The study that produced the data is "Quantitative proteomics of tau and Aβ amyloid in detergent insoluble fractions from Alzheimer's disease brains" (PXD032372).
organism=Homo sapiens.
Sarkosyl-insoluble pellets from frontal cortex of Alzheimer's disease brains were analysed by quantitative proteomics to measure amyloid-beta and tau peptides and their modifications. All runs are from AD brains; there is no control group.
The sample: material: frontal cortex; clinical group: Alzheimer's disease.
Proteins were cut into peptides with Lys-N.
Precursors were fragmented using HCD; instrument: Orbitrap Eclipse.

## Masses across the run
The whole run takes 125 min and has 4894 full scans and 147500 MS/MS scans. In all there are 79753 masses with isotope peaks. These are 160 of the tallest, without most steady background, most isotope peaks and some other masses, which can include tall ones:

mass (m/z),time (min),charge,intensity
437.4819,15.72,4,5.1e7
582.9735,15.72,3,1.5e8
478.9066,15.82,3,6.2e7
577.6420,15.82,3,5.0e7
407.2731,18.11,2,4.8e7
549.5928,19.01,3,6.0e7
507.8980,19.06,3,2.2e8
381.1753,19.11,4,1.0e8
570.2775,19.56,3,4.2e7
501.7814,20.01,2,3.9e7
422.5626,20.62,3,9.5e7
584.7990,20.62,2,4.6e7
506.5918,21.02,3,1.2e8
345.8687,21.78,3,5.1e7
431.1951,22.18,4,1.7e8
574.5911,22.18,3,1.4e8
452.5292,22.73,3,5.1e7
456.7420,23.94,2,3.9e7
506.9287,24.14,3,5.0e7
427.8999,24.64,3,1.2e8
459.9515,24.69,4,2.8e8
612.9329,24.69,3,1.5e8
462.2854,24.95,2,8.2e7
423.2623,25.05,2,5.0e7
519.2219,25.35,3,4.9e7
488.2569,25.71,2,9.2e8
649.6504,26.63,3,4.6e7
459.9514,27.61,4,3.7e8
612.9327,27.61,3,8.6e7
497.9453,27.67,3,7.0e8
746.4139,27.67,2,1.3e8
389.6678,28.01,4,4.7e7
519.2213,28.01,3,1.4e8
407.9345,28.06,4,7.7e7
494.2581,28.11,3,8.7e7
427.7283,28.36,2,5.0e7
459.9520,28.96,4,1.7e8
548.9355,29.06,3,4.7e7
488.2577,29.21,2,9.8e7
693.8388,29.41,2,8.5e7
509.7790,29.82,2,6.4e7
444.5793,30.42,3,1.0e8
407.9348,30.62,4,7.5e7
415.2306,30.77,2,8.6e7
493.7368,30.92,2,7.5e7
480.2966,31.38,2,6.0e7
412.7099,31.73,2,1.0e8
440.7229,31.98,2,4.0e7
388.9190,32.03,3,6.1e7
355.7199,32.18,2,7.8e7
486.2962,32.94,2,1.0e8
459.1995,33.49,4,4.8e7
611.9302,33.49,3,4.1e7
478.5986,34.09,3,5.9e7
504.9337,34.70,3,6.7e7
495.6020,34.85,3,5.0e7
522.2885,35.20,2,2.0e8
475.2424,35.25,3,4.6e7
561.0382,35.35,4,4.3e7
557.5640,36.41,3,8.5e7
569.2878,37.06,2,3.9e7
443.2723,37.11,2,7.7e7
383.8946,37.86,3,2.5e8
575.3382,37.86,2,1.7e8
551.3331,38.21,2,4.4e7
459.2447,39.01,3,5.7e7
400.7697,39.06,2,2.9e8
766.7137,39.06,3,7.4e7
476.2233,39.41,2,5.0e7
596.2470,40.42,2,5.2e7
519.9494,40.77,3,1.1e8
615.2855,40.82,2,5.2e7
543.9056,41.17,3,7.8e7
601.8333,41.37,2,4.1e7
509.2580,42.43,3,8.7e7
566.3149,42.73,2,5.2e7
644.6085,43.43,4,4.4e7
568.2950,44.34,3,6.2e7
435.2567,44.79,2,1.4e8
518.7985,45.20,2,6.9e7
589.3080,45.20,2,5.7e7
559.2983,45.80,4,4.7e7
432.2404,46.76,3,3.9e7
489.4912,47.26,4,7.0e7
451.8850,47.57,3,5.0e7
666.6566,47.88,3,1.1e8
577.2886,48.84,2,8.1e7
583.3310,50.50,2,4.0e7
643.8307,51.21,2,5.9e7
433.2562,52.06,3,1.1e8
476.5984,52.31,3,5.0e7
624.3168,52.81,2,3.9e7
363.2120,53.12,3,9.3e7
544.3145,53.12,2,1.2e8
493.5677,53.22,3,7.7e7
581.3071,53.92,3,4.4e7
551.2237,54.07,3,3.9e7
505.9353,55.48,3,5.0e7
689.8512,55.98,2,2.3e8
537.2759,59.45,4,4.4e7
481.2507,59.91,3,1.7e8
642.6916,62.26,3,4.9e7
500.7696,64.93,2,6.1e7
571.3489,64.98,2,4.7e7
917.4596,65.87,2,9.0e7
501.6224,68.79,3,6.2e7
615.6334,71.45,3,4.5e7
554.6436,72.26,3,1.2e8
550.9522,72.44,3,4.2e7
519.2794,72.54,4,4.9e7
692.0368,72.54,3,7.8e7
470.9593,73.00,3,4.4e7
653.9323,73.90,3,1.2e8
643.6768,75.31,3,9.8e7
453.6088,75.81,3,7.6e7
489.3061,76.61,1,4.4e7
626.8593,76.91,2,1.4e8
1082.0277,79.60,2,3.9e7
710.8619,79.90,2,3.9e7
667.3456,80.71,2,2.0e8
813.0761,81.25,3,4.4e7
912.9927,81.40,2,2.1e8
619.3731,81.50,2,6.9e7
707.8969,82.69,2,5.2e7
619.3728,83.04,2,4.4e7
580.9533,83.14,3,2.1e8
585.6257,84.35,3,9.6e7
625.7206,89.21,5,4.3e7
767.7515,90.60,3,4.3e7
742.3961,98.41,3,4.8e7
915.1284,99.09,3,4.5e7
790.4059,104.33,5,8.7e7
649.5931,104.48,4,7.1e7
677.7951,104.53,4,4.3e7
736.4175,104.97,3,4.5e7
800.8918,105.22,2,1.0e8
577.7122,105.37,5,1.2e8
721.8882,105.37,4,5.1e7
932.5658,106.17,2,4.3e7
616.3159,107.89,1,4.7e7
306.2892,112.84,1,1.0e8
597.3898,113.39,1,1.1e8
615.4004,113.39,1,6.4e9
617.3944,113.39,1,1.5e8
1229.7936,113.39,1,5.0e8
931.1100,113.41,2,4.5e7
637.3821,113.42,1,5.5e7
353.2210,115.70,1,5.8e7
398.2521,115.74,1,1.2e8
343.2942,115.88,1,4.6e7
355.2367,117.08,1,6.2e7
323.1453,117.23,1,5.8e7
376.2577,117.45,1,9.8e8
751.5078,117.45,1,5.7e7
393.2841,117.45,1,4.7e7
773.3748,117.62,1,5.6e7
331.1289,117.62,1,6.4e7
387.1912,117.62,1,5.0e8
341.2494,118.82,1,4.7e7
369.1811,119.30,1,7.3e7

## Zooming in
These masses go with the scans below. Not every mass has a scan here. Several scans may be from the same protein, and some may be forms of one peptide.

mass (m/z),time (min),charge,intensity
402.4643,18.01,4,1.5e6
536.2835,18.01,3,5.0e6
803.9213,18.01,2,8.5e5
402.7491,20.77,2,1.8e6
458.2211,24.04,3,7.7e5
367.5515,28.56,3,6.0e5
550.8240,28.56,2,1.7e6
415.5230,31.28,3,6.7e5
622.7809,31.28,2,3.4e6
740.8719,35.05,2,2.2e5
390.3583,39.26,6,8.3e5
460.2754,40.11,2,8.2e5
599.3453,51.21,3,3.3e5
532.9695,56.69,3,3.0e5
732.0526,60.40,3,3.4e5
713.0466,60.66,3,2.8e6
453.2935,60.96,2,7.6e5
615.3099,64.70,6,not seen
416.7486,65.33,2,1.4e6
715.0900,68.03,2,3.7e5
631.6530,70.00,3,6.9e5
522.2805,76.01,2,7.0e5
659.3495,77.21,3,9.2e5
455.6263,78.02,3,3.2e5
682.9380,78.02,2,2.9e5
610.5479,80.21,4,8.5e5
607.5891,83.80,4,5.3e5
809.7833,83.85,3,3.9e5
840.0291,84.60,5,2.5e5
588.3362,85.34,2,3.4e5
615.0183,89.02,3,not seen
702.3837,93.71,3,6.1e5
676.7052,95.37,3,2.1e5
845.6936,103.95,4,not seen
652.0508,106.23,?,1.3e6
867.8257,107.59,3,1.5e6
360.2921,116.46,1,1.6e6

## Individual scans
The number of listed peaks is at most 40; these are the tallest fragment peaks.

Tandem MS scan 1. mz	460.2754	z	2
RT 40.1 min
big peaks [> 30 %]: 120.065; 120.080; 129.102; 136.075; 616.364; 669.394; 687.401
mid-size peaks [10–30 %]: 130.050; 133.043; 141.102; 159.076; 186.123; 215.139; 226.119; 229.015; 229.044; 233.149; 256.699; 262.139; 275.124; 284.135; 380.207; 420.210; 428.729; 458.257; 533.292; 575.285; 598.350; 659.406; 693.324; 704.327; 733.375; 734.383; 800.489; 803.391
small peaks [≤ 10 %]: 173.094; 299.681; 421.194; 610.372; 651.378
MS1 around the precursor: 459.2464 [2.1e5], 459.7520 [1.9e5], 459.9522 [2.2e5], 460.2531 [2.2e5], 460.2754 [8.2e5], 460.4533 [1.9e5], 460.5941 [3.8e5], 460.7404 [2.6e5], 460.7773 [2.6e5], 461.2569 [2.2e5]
Likeliest peptide: KTTLTAAIT - 0.90
Peak assignments: b(7) = 687.401; y(1) = 120.065; b(6) = 616.364; b(7)-H2O = 669.394; a(7) = 659.406; y(2) = 233.149; b(8) = 800.489; y(5)-H2O = 458.257; b(6)-H2O = 598.350; y(2)-H2O = 215.139; b(6)-H2O^2 = 299.681

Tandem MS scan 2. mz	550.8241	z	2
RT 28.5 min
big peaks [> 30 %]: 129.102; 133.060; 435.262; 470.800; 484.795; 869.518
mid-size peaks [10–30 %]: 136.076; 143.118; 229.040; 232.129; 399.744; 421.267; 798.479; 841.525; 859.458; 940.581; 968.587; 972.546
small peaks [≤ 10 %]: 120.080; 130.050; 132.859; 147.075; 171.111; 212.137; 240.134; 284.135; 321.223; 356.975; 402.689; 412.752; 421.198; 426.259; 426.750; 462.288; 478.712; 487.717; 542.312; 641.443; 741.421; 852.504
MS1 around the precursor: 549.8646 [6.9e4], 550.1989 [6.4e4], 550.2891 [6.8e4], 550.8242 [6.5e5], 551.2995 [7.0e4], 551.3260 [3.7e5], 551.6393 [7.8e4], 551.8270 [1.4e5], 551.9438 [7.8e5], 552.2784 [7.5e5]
Likeliest peptide: KITRGIEAVGG - 0.99
Peak assignments: b(8) = 869.518; b(8)^2 = 435.262; b(9)^2 = 484.795; y(2) = 133.060; b(7) = 798.479; y(9) = 859.458; b(9) = 968.587; y(10) = 972.546; a(8) = 841.525; y(3) = 232.129; b(7)^2 = 399.744; internal GI-CO = 143.118; b(8)-NH3^2 = 426.750; precursor-NH3^2 = 542.312; b(8)-H2O^2 = 426.259; internal GI = 171.111

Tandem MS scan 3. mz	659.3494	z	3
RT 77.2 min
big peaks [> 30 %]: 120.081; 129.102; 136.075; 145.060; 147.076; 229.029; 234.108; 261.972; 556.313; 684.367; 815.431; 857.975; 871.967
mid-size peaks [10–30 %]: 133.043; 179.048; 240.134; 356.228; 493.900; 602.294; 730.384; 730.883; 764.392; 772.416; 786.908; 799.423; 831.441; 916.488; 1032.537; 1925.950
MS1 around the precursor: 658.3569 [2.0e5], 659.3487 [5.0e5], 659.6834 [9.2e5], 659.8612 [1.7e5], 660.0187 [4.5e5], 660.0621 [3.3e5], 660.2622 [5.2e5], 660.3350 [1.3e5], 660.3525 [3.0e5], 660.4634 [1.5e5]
Likeliest peptide: KQVAEQFLNMRGGLGLSGA - 0.99
Peak assignments: y(2) = 147.076; b(15)^2 = 815.431; b(2)-H2O^2 = 120.081; internal SG = 145.060; y(3) = 234.108; b(16)^2 = 871.967; b(6) = 684.367; b(5) = 556.313; b(13)^2 iso1 = 730.883; b(13)^2 = 730.384; b(2)-NH3 = 240.134; b(14)^2 = 786.908; b(7) = 831.441; b(3) = 356.228; y(11) = 1032.537

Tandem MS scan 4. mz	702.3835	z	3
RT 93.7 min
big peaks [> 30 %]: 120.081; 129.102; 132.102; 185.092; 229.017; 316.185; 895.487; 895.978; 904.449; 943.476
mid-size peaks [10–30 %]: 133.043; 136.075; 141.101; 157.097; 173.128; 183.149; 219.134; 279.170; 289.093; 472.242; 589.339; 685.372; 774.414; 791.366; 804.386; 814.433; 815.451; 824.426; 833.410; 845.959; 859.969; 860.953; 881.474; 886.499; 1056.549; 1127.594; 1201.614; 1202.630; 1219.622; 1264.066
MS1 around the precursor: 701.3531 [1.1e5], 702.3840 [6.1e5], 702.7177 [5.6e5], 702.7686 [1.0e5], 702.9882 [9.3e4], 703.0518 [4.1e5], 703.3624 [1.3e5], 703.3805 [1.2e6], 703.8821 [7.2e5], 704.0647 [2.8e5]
Likeliest peptide: KFAQLNLAAEDTRLFAPSI - 0.90
Peak assignments: immonium F = 120.081; y(3) = 316.185; b(16)^2 = 895.487; y(1) = 132.102; b(15)^2 = 859.969; b(6)-NH3 = 685.372; b(11) = 1201.614; y(2) = 219.134; b(8) = 886.499; y(11) = 1219.622
Apparently also in the isolation window: KVESLQEEIAFL/2 at m/z 703.38, with y(2) = 279.170; b(7) = 814.433; b(8) = 943.476; b(9) = 1056.549; b(10) = 1127.594

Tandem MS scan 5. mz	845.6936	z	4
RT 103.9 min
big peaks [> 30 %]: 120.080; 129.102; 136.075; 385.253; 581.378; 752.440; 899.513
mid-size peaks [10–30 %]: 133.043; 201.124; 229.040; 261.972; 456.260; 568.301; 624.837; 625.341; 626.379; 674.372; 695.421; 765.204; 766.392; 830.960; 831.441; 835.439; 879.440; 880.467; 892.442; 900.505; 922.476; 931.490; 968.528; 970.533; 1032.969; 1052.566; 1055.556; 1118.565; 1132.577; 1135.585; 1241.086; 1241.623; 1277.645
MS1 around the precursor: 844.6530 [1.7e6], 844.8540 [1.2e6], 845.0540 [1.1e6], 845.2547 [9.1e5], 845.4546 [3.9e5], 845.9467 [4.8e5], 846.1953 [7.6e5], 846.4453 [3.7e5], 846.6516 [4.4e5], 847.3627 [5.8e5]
Likeliest peptide: KARFPAETYALVGQQVTLEC[Carbamidomethyl]FAFGNPVPRI - 0.90
Peak assignments: immonium F = 120.080; y(3) = 385.253; y(5) = 581.378; y(7) = 752.440; immonium Y = 136.075; y(8) = 899.513; b(11)^2 iso1 = 625.341; b(10)^2 = 568.301; b(12)^2 = 674.372; b(11)^2 = 624.837; y(9) = 970.533; b(16)^2 = 880.467; internal VT = 201.124; y(6) = 695.421; immonium C(cam) = 133.043; y(11) = 1277.645; b(15)^2 = 830.960; b(10)-NH3 = 1118.565; b(17)-NH3^2 = 922.476; b(10) = 1135.585

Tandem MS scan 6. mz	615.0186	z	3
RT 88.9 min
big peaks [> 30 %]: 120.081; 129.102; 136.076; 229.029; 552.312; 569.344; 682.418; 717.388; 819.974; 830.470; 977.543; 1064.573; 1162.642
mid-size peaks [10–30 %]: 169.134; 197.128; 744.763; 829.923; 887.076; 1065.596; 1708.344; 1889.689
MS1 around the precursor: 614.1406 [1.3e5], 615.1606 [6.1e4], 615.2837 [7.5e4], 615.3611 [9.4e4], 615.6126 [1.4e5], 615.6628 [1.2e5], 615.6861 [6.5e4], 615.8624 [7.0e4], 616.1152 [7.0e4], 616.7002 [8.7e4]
Likeliest peptide: KQVVNIPSFIVRLDSQ - 0.90
Peak assignments: b(2)-H2O^2 = 120.081; y(7) = 830.470; b(6) = 682.418; y(6) = 717.388; b(5) = 569.344; b(5)-NH3 = 552.312; y(8) = 977.543; y(9) = 1064.573

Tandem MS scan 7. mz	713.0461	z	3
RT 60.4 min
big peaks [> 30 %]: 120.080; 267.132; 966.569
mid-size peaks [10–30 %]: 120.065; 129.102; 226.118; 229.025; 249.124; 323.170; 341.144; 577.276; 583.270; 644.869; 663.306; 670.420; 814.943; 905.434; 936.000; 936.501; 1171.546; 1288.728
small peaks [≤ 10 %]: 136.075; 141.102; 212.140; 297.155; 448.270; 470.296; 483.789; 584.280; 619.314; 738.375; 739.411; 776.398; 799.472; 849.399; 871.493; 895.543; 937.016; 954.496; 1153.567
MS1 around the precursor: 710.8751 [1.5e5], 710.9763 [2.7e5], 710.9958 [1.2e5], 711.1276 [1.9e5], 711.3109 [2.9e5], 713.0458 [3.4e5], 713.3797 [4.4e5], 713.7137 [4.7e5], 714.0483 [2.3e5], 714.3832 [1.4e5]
Likeliest peptide: KVKATAAPAGAPPQPQDLEFT - 0.90
Peak assignments: immonium F = 120.080; b(11) = 966.569; y(2) = 267.132; internal PQD = 341.144; y(1) = 120.065; b(19)^2 iso1 = 936.501; internal PPQ = 323.170; y(2)-H2O = 249.124; b(7) = 670.420; b(14) = 1288.728; internal PPQPQD = 663.306; y(10) = 1171.546; internal PQDLE = 583.270; internal PQ = 226.118; b(14)^2 = 644.869; b(19)^2 = 936.000; b(17)^2 = 814.943; internal APAG = 297.155; b(11)^2 = 483.789; y(7) = 849.399; b(10)^2 = 448.270; b(10) = 895.543; y(10)-H2O = 1153.567; b(18)^2 = 871.493

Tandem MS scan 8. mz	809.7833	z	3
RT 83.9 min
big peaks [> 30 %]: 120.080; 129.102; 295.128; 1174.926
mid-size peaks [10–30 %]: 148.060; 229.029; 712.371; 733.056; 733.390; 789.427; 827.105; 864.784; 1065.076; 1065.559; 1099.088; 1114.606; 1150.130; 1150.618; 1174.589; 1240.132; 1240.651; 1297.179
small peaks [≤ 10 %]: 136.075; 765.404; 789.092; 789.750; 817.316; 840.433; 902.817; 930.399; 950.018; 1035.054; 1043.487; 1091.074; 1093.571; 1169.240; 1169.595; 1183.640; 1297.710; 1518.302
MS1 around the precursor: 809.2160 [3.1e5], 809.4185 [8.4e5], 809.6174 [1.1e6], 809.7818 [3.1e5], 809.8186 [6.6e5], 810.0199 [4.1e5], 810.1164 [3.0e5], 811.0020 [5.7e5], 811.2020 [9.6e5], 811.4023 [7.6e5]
Likeliest peptide: KAVTEVLARTIEYLQPNPASRA - 0.90
Peak assignments: y(7) = 712.371; y(19)^2 = 1065.076; y(21)^2 = 1150.130; y(20)^2 = 1114.606; immonium Y = 136.075; y(17)^2 = 950.018; y(8) = 840.433

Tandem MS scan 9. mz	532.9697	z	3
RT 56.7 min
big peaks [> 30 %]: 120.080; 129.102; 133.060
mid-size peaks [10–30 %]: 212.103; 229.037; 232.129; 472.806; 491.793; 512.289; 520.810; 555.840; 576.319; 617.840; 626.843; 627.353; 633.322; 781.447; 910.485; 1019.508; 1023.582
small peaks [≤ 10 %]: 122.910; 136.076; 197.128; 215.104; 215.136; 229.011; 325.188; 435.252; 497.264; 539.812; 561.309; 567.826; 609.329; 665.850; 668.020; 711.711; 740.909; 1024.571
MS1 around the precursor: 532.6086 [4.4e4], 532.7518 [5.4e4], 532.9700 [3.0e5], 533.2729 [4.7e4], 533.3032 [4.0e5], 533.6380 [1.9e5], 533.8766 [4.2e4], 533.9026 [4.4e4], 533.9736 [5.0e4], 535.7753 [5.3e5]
Likeliest peptide: KNVKDPVEIQTLVN - 0.99
Peak assignments: y(1) = 133.060; b(11)-H2O^2 = 617.840; b(9) = 1023.582; b(10)^2 = 576.319; b(11)^2 = 626.843; b(7) = 781.447; b(9)^2 = 512.289; y(2) = 232.129; b(8) = 910.485; internal TL = 215.136; b(3)-NH3 = 325.188; y(2)-NH3 = 215.104; internal PV = 197.128

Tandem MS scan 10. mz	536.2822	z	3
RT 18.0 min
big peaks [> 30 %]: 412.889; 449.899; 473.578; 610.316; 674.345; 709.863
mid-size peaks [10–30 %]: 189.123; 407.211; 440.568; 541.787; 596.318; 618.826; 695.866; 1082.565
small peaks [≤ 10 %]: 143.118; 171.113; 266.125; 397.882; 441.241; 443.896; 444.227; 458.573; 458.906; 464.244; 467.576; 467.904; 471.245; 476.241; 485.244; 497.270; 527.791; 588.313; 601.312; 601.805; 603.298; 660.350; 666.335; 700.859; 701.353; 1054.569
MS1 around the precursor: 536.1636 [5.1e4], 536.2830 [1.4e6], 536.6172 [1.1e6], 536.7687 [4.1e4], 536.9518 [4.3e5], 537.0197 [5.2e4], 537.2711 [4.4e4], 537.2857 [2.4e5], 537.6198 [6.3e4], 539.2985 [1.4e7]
Likeliest peptide: KRGSNTTSHLHQAVA - 0.90
Peak assignments: b(11)^2 = 610.316; b(12)^2 = 674.345; b(13)^2 = 709.863; b(10) = 1082.565; b(10)^2 = 541.787; y(2) = 189.123; b(13)-NH3^2 = 701.353; b(9)^2 = 485.244; b(11)-H2O^2 = 601.312; b(11)-NH3^2 = 601.805; b(9)-H2O^2 = 476.241; a(10) = 1054.569; internal HQ = 266.125; y(2)-H2O = 171.113; b(13)-H2O^2 = 700.859

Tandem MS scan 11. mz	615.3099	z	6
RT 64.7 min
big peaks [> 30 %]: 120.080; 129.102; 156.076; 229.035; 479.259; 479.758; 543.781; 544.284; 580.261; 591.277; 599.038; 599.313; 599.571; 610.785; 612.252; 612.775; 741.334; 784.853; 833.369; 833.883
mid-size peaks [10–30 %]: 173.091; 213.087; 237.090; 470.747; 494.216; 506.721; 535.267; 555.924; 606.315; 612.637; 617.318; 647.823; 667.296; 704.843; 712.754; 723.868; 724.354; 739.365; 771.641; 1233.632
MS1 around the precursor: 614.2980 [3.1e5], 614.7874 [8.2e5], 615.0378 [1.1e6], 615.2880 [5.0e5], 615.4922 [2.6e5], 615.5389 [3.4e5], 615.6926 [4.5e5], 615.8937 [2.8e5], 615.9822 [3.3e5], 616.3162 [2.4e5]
Likeliest peptide: none found

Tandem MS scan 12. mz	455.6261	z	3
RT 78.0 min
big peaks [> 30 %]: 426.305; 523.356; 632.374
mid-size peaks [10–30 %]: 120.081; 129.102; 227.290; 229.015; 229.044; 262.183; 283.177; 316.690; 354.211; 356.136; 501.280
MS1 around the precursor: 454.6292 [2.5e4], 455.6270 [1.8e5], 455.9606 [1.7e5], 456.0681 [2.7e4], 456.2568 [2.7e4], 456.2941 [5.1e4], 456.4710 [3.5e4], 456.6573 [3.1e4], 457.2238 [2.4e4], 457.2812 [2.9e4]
Likeliest peptide: KVVVPPLPGKAFL - 0.90
Peak assignments: b(4) = 426.305; b(5) = 523.356; y(6) = 632.374; b(5)^2 = 262.183; internal PGK = 283.177; internal PGKA = 354.211; internal PGKAF = 501.280; immonium F = 120.081; y(6)^2 = 316.690

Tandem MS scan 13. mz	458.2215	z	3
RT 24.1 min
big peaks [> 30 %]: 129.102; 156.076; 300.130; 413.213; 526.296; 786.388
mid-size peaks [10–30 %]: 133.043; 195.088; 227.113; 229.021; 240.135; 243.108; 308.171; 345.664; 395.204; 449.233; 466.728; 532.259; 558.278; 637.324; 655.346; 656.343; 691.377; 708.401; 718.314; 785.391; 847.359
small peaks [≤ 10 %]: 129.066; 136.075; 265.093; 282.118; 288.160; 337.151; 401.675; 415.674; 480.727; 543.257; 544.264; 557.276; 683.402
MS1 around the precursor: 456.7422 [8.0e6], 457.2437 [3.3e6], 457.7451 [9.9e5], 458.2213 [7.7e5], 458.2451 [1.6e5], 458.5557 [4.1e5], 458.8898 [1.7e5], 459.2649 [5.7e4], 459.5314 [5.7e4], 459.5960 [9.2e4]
Likeliest peptide: KKGDEC[Carbamidomethyl]ELLGHS - 0.99
Peak assignments: b(2)^2 = 129.102; y(4) = 413.213; y(3) = 300.130; y(5) = 526.296; y(2) = 243.108; b(7) = 847.359; immonium C(cam) = 133.043; internal LGH = 308.171; y(6) = 655.346; y(4)-H2O = 395.204; internal GH = 195.088; b(6) = 718.314; y(6)-H2O = 637.324; b(7)-NH3^2 = 415.674; y(3)-H2O = 282.118; b(8)^2 = 480.727

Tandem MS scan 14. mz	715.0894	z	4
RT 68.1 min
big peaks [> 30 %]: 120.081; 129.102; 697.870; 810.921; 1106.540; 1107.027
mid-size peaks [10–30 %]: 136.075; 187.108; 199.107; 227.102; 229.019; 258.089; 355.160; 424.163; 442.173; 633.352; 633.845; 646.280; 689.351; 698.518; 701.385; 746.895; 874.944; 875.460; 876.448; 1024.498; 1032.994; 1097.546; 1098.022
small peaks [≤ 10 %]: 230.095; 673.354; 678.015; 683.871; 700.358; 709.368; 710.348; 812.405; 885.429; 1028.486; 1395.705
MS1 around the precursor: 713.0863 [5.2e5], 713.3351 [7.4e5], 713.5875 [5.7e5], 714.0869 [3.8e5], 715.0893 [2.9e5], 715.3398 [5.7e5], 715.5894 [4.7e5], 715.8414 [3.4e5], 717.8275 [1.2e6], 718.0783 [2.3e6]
Likeliest peptide: KPKPREPFDLGEPEQSN[Deamidated]GGFPC[Carbamidomethyl]TTAP - 0.90
Peak assignments: b(12)^2 = 697.870; immonium F = 120.081; b(14)^2 = 810.921; b(20)^2 = 1106.540; b(19)^2 = 1032.994; internal EP = 227.102; b(12)-NH3^2 = 689.351; b(15)^2 = 874.944; y(2) = 187.108; internal PC[Carbamidomethyl] = 258.089; b(19)-NH3^2 = 1024.498; internal PEQ = 355.160; b(20)-NH3^2 = 1098.022; y(6) = 646.280; b(11)^2 = 633.352; internal EP-CO = 199.107; b(20)-H2O^2 = 1097.546; internal PC[Carbamidomethyl]-CO = 230.095

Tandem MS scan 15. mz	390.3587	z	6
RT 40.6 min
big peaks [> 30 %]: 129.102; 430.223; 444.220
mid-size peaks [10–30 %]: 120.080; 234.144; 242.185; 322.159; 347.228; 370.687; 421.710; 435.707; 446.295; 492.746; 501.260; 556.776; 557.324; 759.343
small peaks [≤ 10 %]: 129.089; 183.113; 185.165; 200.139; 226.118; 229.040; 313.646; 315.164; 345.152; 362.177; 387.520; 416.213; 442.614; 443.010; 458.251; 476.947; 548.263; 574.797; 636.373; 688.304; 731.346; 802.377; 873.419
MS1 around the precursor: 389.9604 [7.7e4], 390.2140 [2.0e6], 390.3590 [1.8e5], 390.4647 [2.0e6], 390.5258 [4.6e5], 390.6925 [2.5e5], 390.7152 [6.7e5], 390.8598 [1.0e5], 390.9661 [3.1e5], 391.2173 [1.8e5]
Likeliest peptide: KVDEDGMVYAVRSFPLSSEHA - 0.30
Peak assignments: y(8)^2 = 444.220; immonium F = 120.080; y(7)^2 = 370.687; y(10)-H2O^2 = 556.776; y(6)^2 = 322.159; precursor-NH3^6 = 387.520; b(6)-H2O^2 = 313.646

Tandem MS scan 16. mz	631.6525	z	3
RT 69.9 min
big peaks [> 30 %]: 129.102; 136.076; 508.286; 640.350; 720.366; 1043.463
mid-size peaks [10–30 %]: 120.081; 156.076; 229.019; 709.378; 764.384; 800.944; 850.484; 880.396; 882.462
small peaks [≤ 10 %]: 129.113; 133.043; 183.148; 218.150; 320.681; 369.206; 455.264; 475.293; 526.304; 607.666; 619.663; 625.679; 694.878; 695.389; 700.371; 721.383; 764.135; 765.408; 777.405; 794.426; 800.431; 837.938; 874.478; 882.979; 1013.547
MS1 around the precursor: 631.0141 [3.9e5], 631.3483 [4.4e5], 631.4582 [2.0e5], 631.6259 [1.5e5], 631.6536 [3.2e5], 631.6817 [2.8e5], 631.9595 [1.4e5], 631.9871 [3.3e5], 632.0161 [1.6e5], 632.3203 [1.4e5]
Likeliest peptide: RNALANPLYC[Carbamidomethyl]PDYRIG - 0.99
Peak assignments: b(6) = 640.350; y(8) = 1043.463; immonium Y = 136.076; y(4) = 508.286; y(6) = 720.366; y(7) = 880.396; b(8) = 850.484; b(5) = 526.304; b(7)^2 = 369.206; a(1) = 129.113; b(9) = 1013.547; b(6)^2 = 320.681; immonium C(cam) = 133.043; b(4) = 455.264

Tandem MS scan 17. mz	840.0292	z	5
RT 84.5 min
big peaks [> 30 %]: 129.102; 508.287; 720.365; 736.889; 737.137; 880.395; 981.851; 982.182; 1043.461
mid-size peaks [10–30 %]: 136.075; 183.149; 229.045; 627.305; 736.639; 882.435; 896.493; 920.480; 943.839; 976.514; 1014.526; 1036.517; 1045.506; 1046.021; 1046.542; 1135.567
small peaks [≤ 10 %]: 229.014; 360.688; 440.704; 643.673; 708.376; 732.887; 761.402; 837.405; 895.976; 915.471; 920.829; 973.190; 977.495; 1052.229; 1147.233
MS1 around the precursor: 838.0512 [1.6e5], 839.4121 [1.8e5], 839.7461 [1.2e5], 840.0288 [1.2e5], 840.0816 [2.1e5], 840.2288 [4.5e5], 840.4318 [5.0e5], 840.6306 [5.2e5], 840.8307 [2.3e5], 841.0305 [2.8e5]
Against scan 16, the neutral mass is about 2303.17 Da heavier. Recurring here: that scan's y(4), y(6), y(7) and y(8).
Likeliest peptide: KAVAFQNPQTHVIENLHAAAYRNALANPLYC[Carbamidomethyl]PDYRIG - 0.60
Peak assignments: b(27)^3 iso1 = 982.182; y(8) = 1043.461; y(6) = 720.365; b(27)^3 = 981.851; y(7) = 880.395; y(4) = 508.287; immonium Y = 136.075; b(26)^3 = 943.839; y(10)^2 = 627.305; y(7)^2 = 440.704; b(16)^2 = 895.976; y(6)^2 = 360.688

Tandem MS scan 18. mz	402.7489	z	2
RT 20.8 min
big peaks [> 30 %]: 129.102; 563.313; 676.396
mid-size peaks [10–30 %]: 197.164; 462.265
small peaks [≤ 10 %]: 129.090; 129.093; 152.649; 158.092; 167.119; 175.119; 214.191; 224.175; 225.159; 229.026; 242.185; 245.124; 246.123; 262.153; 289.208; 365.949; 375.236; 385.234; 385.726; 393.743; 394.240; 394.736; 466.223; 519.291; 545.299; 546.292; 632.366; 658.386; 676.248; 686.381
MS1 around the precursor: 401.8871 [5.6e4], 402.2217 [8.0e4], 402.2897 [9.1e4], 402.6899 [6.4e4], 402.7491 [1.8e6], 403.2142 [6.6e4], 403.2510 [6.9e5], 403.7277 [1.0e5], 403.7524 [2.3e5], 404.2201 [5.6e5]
Likeliest peptide: KLTSLSR - 0.99
Peak assignments: y(5) = 563.313; y(6) = 676.396; y(4) = 462.265; precursor-NH3^2 = 394.240; y(6)-H2O = 658.386; precursor-H2O^2 = 393.743; y(1) = 175.119; b(2) = 242.185; y(5)-H2O = 545.299; b(2)-H2O = 224.175; y(2)-NH3 = 245.124; y(3) = 375.236; b(2)-NH3 = 225.159; a(2) = 214.191; y(5)-NH3 = 546.292; y(1)-NH3 = 158.092; y(2) = 262.153

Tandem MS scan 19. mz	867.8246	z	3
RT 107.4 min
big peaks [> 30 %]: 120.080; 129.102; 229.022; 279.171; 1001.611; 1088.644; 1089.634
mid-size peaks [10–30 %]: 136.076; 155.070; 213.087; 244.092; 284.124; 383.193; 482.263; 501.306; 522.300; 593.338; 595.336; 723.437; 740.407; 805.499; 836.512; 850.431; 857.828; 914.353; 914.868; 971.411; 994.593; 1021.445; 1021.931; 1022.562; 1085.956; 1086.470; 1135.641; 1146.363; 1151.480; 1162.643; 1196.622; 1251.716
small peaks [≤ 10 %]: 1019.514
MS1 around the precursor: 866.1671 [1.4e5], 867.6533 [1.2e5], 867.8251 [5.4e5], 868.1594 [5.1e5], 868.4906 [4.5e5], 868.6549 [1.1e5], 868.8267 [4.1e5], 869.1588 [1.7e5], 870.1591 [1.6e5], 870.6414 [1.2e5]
Likeliest peptide: KLPN[Deamidated]GLVIASLENYSPVSRIGLFI - 0.80
Peak assignments: y(9) = 1001.611; immonium F = 120.080; y(10) = 1088.644; y(2) = 279.171; immonium Y = 136.076; b(7) = 723.437; y(9)^2 = 501.306; b(10) = 994.593; b(8) = 836.512; y(11) = 1251.716; internal LPN[Deamidated]G = 383.193; internal PN[Deamidated]GLV = 482.263; y(7) = 805.499

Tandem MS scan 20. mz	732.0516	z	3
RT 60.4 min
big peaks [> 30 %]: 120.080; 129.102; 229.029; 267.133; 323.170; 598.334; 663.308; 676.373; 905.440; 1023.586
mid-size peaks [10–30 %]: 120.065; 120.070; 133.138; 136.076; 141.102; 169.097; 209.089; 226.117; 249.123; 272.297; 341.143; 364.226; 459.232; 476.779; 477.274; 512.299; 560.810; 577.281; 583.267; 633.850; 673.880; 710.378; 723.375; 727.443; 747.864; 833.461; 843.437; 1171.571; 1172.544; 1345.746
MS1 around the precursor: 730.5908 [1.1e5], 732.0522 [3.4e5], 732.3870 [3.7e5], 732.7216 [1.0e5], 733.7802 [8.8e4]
Likeliest peptide: KVK[Carbamidomethyl]ATAAPAGAPPQPQDLEFT - 0.30
Peak assignments: immonium F = 120.080; b(11) = 1023.586; y(2) = 267.133; internal PPQPQD = 663.308; internal PPQ = 323.170; internal PQD = 341.143; b(11)^2 = 512.299; internal PAG = 226.117; b(7) = 727.443; b(14) = 1345.746; b(10)^2 = 476.779; internal PQDLE = 583.267; y(1) = 120.065; y(10) = 1171.571; b(17)^2 = 843.437; y(2)-H2O = 249.123; b(7)^2 = 364.226

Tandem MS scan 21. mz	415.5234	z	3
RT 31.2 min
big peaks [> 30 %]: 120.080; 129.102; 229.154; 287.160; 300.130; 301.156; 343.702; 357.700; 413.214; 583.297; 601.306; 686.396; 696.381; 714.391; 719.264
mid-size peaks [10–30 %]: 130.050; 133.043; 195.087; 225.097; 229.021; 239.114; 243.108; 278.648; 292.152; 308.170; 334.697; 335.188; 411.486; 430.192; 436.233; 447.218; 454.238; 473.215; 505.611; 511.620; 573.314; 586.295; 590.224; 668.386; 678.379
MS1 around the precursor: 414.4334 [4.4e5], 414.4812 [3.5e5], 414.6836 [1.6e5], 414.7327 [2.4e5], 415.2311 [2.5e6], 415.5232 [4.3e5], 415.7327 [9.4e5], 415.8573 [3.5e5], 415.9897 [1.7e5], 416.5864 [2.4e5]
Compared with scan 13, the neutral mass is about 128.09 Da lighter. Shared peaks include scan 13's y(2), y(3) and y(4). Shifted by that mass: that scan's b(6) to 590.224 (b(5) here), b(7) to 719.264 (b(6) here).
Likeliest peptide: KGDEC[Carbamidomethyl]ELLGHS - 0.99
Peak assignments: b(6) = 719.264; y(3) = 300.130; y(4) = 413.214; y(2) = 243.108; b(5) = 590.224; b(8)^2 = 473.215; y(2)-H2O = 225.097; immonium C(cam) = 133.043; b(4) = 430.192; internal LGH = 308.170

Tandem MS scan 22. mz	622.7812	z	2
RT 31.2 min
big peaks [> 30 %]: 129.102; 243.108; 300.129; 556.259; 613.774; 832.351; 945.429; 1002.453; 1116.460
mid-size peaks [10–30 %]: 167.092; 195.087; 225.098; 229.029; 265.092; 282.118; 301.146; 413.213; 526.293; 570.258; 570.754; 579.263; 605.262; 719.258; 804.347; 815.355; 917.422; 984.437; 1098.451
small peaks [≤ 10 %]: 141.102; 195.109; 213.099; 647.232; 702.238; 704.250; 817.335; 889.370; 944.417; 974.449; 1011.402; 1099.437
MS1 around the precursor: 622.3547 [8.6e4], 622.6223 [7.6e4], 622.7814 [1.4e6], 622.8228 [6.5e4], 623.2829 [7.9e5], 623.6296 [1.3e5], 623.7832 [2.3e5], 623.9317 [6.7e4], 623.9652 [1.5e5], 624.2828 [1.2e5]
Same neutral mass as scan 21, in a different charge state and at about the same time. Recurring here: that scan's b(6), y(2), y(3) and y(4).
Likeliest peptide: KGDEC[Carbamidomethyl]ELLGHS - 0.99
Peak assignments: b(9) = 1002.453; precursor-H2O^2 = 613.774; y(2) = 243.108; y(3) = 300.129; b(8) = 945.429; y(10) = 1116.460; b(7) = 832.351; y(2)-H2O = 225.098; internal GH-CO = 167.092; internal GH = 195.087; b(6) = 719.258; y(4) = 413.213; a(7) = 804.347; y(3)-H2O = 282.118; b(9)-H2O = 984.437; y(5) = 526.293; y(10)-H2O = 1098.451; b(10)^2 = 570.258; b(3) = 301.146; y(8) = 944.417; b(6)-NH3 = 702.238

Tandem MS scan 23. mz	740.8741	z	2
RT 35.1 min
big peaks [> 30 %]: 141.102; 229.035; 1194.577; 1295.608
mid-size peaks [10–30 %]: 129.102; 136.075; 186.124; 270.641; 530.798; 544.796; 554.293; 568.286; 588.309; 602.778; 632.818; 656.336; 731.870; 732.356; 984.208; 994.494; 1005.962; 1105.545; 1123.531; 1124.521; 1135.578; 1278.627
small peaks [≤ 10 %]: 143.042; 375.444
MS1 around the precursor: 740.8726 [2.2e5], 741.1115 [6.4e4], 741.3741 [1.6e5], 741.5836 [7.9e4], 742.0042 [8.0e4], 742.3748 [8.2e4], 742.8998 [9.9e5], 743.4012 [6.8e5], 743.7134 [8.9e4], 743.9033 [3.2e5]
Likeliest peptide: not identified

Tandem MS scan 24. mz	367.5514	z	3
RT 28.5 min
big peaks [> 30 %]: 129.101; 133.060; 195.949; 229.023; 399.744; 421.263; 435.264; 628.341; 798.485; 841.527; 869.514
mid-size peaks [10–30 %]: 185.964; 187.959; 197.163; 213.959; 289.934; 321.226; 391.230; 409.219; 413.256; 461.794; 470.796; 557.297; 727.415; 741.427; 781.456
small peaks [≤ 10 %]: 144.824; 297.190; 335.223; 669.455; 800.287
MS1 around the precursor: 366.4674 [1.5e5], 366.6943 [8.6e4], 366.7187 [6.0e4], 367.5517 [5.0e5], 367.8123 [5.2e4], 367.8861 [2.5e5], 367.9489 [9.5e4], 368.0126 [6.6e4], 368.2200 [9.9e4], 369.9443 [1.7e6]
The same neutral mass as scan 2, in a different charge state and at about the same time. Recurring here: scan 2's b(7), b(7)^2, b(8), b(8)^2 and y(2).
Likeliest peptide: KITRGIEAVGG - 0.90
Peak assignments: y(2) = 133.060; b(8) = 869.514; b(7) = 798.485; b(8)^2 = 435.264; a(8) = 841.527; b(7)^2 = 399.744; b(7)-NH3 = 781.456; b(7)-NH3^2 = 391.230; b(6)^2 = 335.223

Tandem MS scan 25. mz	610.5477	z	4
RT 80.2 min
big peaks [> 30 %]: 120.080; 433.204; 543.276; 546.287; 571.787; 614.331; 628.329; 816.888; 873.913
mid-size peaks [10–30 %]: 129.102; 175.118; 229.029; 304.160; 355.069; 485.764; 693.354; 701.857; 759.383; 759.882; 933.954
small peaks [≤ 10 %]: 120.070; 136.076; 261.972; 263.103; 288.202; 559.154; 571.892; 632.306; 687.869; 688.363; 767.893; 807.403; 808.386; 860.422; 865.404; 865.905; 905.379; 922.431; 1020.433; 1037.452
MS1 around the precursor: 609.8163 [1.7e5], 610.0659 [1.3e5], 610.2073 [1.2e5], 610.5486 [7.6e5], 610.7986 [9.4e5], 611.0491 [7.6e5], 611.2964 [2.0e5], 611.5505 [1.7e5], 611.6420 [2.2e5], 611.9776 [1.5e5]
Likeliest peptide: RQLPFRGDDGIFDDNFIEER - 0.99
Peak assignments: immonium F = 120.080; b(10)^2 = 571.787; b(11)^2 = 628.329; y(4) = 546.287; y(3) = 433.204; b(14)^2 = 816.888; b(15)^2 = 873.913; b(9)^2 = 543.276; b(13)^2 iso1 = 759.882; y(5) = 693.354; b(13)^2 = 759.383; y(2) = 304.160; b(12)^2 = 701.857; y(1) = 175.118; b(8)^2 = 485.764; y(8) = 1037.452; b(15)-NH3^2 iso1 = 865.905; y(7) = 922.431; y(6) = 807.403; y(8)-NH3 = 1020.433; internal FD = 263.103; b(15)-NH3^2 = 865.404

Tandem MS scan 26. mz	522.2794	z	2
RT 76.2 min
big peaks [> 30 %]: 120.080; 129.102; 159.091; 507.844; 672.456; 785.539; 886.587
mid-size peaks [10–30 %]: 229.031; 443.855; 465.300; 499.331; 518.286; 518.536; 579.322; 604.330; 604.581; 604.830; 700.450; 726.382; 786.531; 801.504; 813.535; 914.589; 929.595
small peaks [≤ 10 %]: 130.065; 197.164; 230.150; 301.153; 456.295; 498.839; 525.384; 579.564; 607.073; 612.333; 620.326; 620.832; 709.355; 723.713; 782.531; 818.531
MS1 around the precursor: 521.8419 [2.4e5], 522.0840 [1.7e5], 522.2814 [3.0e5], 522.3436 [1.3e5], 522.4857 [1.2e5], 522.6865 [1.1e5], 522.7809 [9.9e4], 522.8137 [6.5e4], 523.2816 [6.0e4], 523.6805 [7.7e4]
Likeliest peptide: KLSDPANWL - 0.65
Peak assignments: immonium W = 159.091; b(7) = 726.382; b(7)-NH3 = 709.355; b(6) = 612.333

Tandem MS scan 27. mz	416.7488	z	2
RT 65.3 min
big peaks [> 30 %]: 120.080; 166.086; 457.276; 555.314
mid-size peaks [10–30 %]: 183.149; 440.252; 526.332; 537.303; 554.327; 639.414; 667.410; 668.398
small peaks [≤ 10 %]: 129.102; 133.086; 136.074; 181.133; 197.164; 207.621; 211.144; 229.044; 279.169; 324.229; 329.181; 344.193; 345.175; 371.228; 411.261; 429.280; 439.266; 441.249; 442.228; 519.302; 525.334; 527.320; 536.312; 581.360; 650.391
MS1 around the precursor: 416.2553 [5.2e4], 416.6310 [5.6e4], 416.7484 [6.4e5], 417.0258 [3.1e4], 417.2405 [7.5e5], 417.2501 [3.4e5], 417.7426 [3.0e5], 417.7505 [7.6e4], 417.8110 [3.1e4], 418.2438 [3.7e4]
Likeliest peptide: KTNLPIF - 0.95
Peak assignments: immonium F = 120.080; y(1) = 166.086; b(4) = 457.276; b(5) = 554.327; b(6) = 667.410; a(6) = 639.414; a(5) = 526.332; b(5)-NH3 = 537.303; b(4)-NH3 = 440.252; internal LP-CO = 183.149; internal LP = 211.144; y(2) = 279.169; a(4) = 429.280; b(4)-H2O = 439.266; internal LPI = 324.229; internal TNL = 329.181; b(6)-NH3 = 650.391; b(3) = 344.193; b(5)-H2O = 536.312

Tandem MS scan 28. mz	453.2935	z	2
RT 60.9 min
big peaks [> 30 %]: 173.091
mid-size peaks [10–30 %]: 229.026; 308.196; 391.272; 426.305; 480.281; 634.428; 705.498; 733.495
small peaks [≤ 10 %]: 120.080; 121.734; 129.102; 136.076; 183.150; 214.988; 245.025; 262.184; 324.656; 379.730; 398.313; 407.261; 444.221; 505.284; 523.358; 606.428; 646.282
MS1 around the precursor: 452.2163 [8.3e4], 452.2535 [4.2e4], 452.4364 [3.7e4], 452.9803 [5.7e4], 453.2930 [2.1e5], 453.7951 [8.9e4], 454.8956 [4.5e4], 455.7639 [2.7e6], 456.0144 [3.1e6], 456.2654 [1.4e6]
Against scan 12, this peptide measures about 459.28 Da lighter. Recurring here: scan 12's b(4), b(5) and b(5)^2. Moved by the same mass: that scan's y(6) to 173.091 (y(2) here).
Likeliest peptide: KVVVPPLPG - 0.90
Peak assignments: y(2) = 173.091; b(7) = 733.495; b(4) = 426.305; internal PPL = 308.196; y(5) = 480.281; a(7) = 705.498; b(5) = 523.358; b(5)^2 = 262.184; a(4) = 398.313; b(8)-NH3^2 = 407.261

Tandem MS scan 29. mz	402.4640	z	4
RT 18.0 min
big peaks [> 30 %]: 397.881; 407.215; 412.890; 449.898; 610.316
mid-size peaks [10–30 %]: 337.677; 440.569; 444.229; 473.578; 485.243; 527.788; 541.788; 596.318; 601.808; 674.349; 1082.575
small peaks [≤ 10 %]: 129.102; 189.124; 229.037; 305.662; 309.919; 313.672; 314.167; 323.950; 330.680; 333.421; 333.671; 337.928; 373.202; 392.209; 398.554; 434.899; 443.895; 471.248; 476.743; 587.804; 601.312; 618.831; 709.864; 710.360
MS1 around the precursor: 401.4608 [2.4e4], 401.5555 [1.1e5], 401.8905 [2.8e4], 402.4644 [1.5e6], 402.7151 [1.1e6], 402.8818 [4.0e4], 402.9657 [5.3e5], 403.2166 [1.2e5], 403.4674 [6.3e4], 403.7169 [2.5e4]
Same neutral mass as scan 10, in a different charge state and at about the same time. Recurring here: scan 10's b(9)^2, b(10), b(10)^2, b(11)^2, b(12)^2, b(13)^2 and y(2).
Likeliest peptide: KRGSNTTSHLHQAVA - 0.90
Peak assignments: b(11)^2 = 610.316; b(12)^3 = 449.898; b(11)^3 = 407.215; b(10)^2 = 541.788; b(12)^2 = 674.349; b(9)^2 = 485.243; b(13)^3 = 473.578; b(11)-NH3^2 = 601.808; b(10) = 1082.575; b(6)-H2O^2 = 313.672; y(2) = 189.124; b(13)^2 iso1 = 710.360; b(13)^2 = 709.864; b(7)^2 = 373.202; b(6)-NH3^2 = 314.167; b(11)-H2O^2 = 601.312

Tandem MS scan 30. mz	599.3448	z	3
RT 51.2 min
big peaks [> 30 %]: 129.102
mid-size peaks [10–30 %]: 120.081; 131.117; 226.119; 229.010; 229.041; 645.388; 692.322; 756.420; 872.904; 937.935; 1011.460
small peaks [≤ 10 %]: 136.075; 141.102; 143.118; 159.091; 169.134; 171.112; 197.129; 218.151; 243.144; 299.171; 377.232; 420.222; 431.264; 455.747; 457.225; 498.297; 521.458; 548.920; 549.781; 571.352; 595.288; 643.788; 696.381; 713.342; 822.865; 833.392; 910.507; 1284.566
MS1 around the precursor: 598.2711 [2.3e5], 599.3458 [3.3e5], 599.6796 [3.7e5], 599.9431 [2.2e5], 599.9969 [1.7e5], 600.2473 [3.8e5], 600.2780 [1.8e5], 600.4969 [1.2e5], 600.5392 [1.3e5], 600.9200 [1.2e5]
Likeliest peptide: KNVKDPVEIQTLVNKA - 0.90
Peak assignments: b(2)-NH3 = 226.119; y(6) = 645.388; y(7)-NH3 = 756.420; b(8) = 910.507; b(8)^2 = 455.747; y(2) = 218.151; b(2) = 243.144; y(4) = 431.264

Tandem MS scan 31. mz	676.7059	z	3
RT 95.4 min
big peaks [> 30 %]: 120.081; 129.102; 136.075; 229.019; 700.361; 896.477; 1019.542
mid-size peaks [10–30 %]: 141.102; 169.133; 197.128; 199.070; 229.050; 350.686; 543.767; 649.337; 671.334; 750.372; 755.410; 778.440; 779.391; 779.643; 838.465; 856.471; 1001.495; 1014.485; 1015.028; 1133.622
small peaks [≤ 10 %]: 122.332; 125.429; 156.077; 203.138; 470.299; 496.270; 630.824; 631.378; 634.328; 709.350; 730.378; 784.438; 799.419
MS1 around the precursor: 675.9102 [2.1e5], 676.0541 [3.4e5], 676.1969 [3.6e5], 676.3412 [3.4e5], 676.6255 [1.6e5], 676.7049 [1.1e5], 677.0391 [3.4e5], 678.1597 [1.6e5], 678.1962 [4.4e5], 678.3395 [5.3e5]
Likeliest peptide: KLLDAVDTYIPVPARDLE - 0.90
Peak assignments: y(8) = 896.477; y(6) = 700.361; immonium Y = 136.075; b(9) = 1019.542; b(8) = 856.471; b(3)-H2O^2 = 169.133; internal PV = 197.128; b(8)-H2O = 838.465; y(6)^2 = 350.686; y(7) = 799.419; b(4) = 470.299

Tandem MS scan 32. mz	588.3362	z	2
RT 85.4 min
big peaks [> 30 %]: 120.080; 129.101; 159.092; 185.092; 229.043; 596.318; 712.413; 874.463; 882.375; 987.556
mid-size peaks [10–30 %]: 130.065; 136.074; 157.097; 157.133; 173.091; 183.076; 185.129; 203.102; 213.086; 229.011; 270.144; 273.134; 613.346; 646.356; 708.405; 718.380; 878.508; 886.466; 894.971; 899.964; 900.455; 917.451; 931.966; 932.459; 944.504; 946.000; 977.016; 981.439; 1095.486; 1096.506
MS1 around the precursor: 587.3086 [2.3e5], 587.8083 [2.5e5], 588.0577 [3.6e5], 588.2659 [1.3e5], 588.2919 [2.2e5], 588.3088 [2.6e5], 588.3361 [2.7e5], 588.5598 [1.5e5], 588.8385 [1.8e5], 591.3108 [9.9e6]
Likeliest peptide: KASPVYLDILG - 0.90
Peak assignments: b(8) = 874.463; b(9) = 987.556; b(3)-NH3 = 270.144; immonium Y = 136.074; b(6) = 646.356

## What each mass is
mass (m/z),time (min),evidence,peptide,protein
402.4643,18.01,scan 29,KRGSNTTSHLHQAVA,UQCRC2
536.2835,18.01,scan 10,KRGSNTTSHLHQAVA,UQCRC2
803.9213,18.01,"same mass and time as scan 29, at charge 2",KRGSNTTSHLHQAVA,UQCRC2
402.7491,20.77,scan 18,KLTSLSR,NTRK2
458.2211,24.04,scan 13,KKGDEC[Carbamidomethyl]ELLGHS,TUFM
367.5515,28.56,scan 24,KITRGIEAVGG,UQCRC2
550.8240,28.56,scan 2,KITRGIEAVGG,UQCRC2
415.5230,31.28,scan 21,KGDEC[Carbamidomethyl]ELLGHS,TUFM
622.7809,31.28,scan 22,KGDEC[Carbamidomethyl]ELLGHS,TUFM
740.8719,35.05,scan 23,unlabelled,-
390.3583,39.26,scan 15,KVDEDGMVYAVRSFPLSSEHA (only a guess),"CDH2, if the peptide is right"
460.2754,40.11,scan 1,KTTLTAAIT,TUFM
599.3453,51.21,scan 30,KNVKDPVEIQTLVNKA,LYRM4
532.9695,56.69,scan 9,KNVKDPVEIQTLVN,LYRM4
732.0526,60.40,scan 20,KVK[Carbamidomethyl]ATAAPAGAPPQPQDLEFT (only a guess),"UQCRC2, if the peptide is right"
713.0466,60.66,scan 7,KVKATAAPAGAPPQPQDLEFT,UQCRC2
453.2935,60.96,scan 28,KVVVPPLPG,SNX3
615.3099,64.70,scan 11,unlabelled,-
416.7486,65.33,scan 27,KTNLPIF,SNX3
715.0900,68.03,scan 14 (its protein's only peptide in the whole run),KPKPREPFDLGEPEQSN[Deamidated]GGFPC[Carbamidomethyl]TTAP,SH3GL1 (rests on one peptide)
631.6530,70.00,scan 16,RNALANPLYC[Carbamidomethyl]PDYRIG,UQCRC2
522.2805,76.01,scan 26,KLSDPANWL (uncertain),"CDH2, if the peptide is right"
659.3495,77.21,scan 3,KQVAEQFLNMRGGLGLSGA,UQCRC2
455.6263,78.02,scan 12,KVVVPPLPGKAFL,SNX3
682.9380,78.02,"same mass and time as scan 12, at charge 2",KVVVPPLPGKAFL,SNX3
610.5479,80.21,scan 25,RQLPFRGDDGIFDDNFIEER,SNX3
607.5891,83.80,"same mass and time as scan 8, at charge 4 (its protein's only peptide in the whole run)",KAVTEVLARTIEYLQPNPASRA,SH3GL1 (rests on one peptide)
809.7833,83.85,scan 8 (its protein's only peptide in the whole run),KAVTEVLARTIEYLQPNPASRA,SH3GL1 (rests on one peptide)
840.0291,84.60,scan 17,KAVAFQNPQTHVIENLHAAAYRNALANPLYC[Carbamidomethyl]PDYRIG (uncertain),"UQCRC2, if the peptide is right"
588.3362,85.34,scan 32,KASPVYLDILG,NTRK2
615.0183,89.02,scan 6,KQVVNIPSFIVRLDSQ,RPS9
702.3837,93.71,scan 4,KFAQLNLAAEDTRLFAPSI,CNTN2
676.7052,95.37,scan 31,KLLDAVDTYIPVPARDLE,TUFM
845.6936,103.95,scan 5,KARFPAETYALVGQQVTLEC[Carbamidomethyl]FAFGNPVPRI,CNTN2
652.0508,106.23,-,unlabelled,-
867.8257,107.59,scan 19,KLPN[Deamidated]GLVIASLENYSPVSRIGLFI (uncertain),"UQCRC2, if the peptide is right"
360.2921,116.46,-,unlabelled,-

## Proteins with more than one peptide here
- Scans 1, 13, 21, 22 and 31: 4 peptides of Elongation factor Tu, mitochondrial (TUFM, P49411). These scans cover residues 73-81, 241-258 and 288-299 of its 455 residues.
- Scans 2, 3, 7, 10, 16, 24 and 29: 5 peptides of Cytochrome b-c1 complex subunit 2, mitochondrial (UQCRC2, P22695). These scans cover residues 21-41, 98-108, 183-198, 231-249 and 300-314 of its 453 residues. Scans 17, 19 and 20 may belong here too.
- Scans 4 and 5: 2 peptides of Contactin-2 (CNTN2, Q02246). These scans cover residues 223-271 of its 1040 residues.
- Scans 8 and 14: 2 peptides of Endophilin-A2 (SH3GL1, Q99961). These scans cover residues 45-66 and 256-281 of its 368 residues.
- Scans 9 and 30: 2 peptides of LYR motif-containing protein 4 (LYRM4, Q9HD34). These scans cover residues 44-59 of its 91 residues.
- Scans 12, 25, 27 and 28: 4 peptides of Sorting nexin-3 (SNX3, O60493). These scans cover residues 54-60 and 86-118 of its 162 residues.
- Scans 18 and 32: 2 peptides of BDNF/NT-3 growth factors receptor (NTRK2, Q16620). These scans cover residues 126-132 and 812-822 of its 822 residues.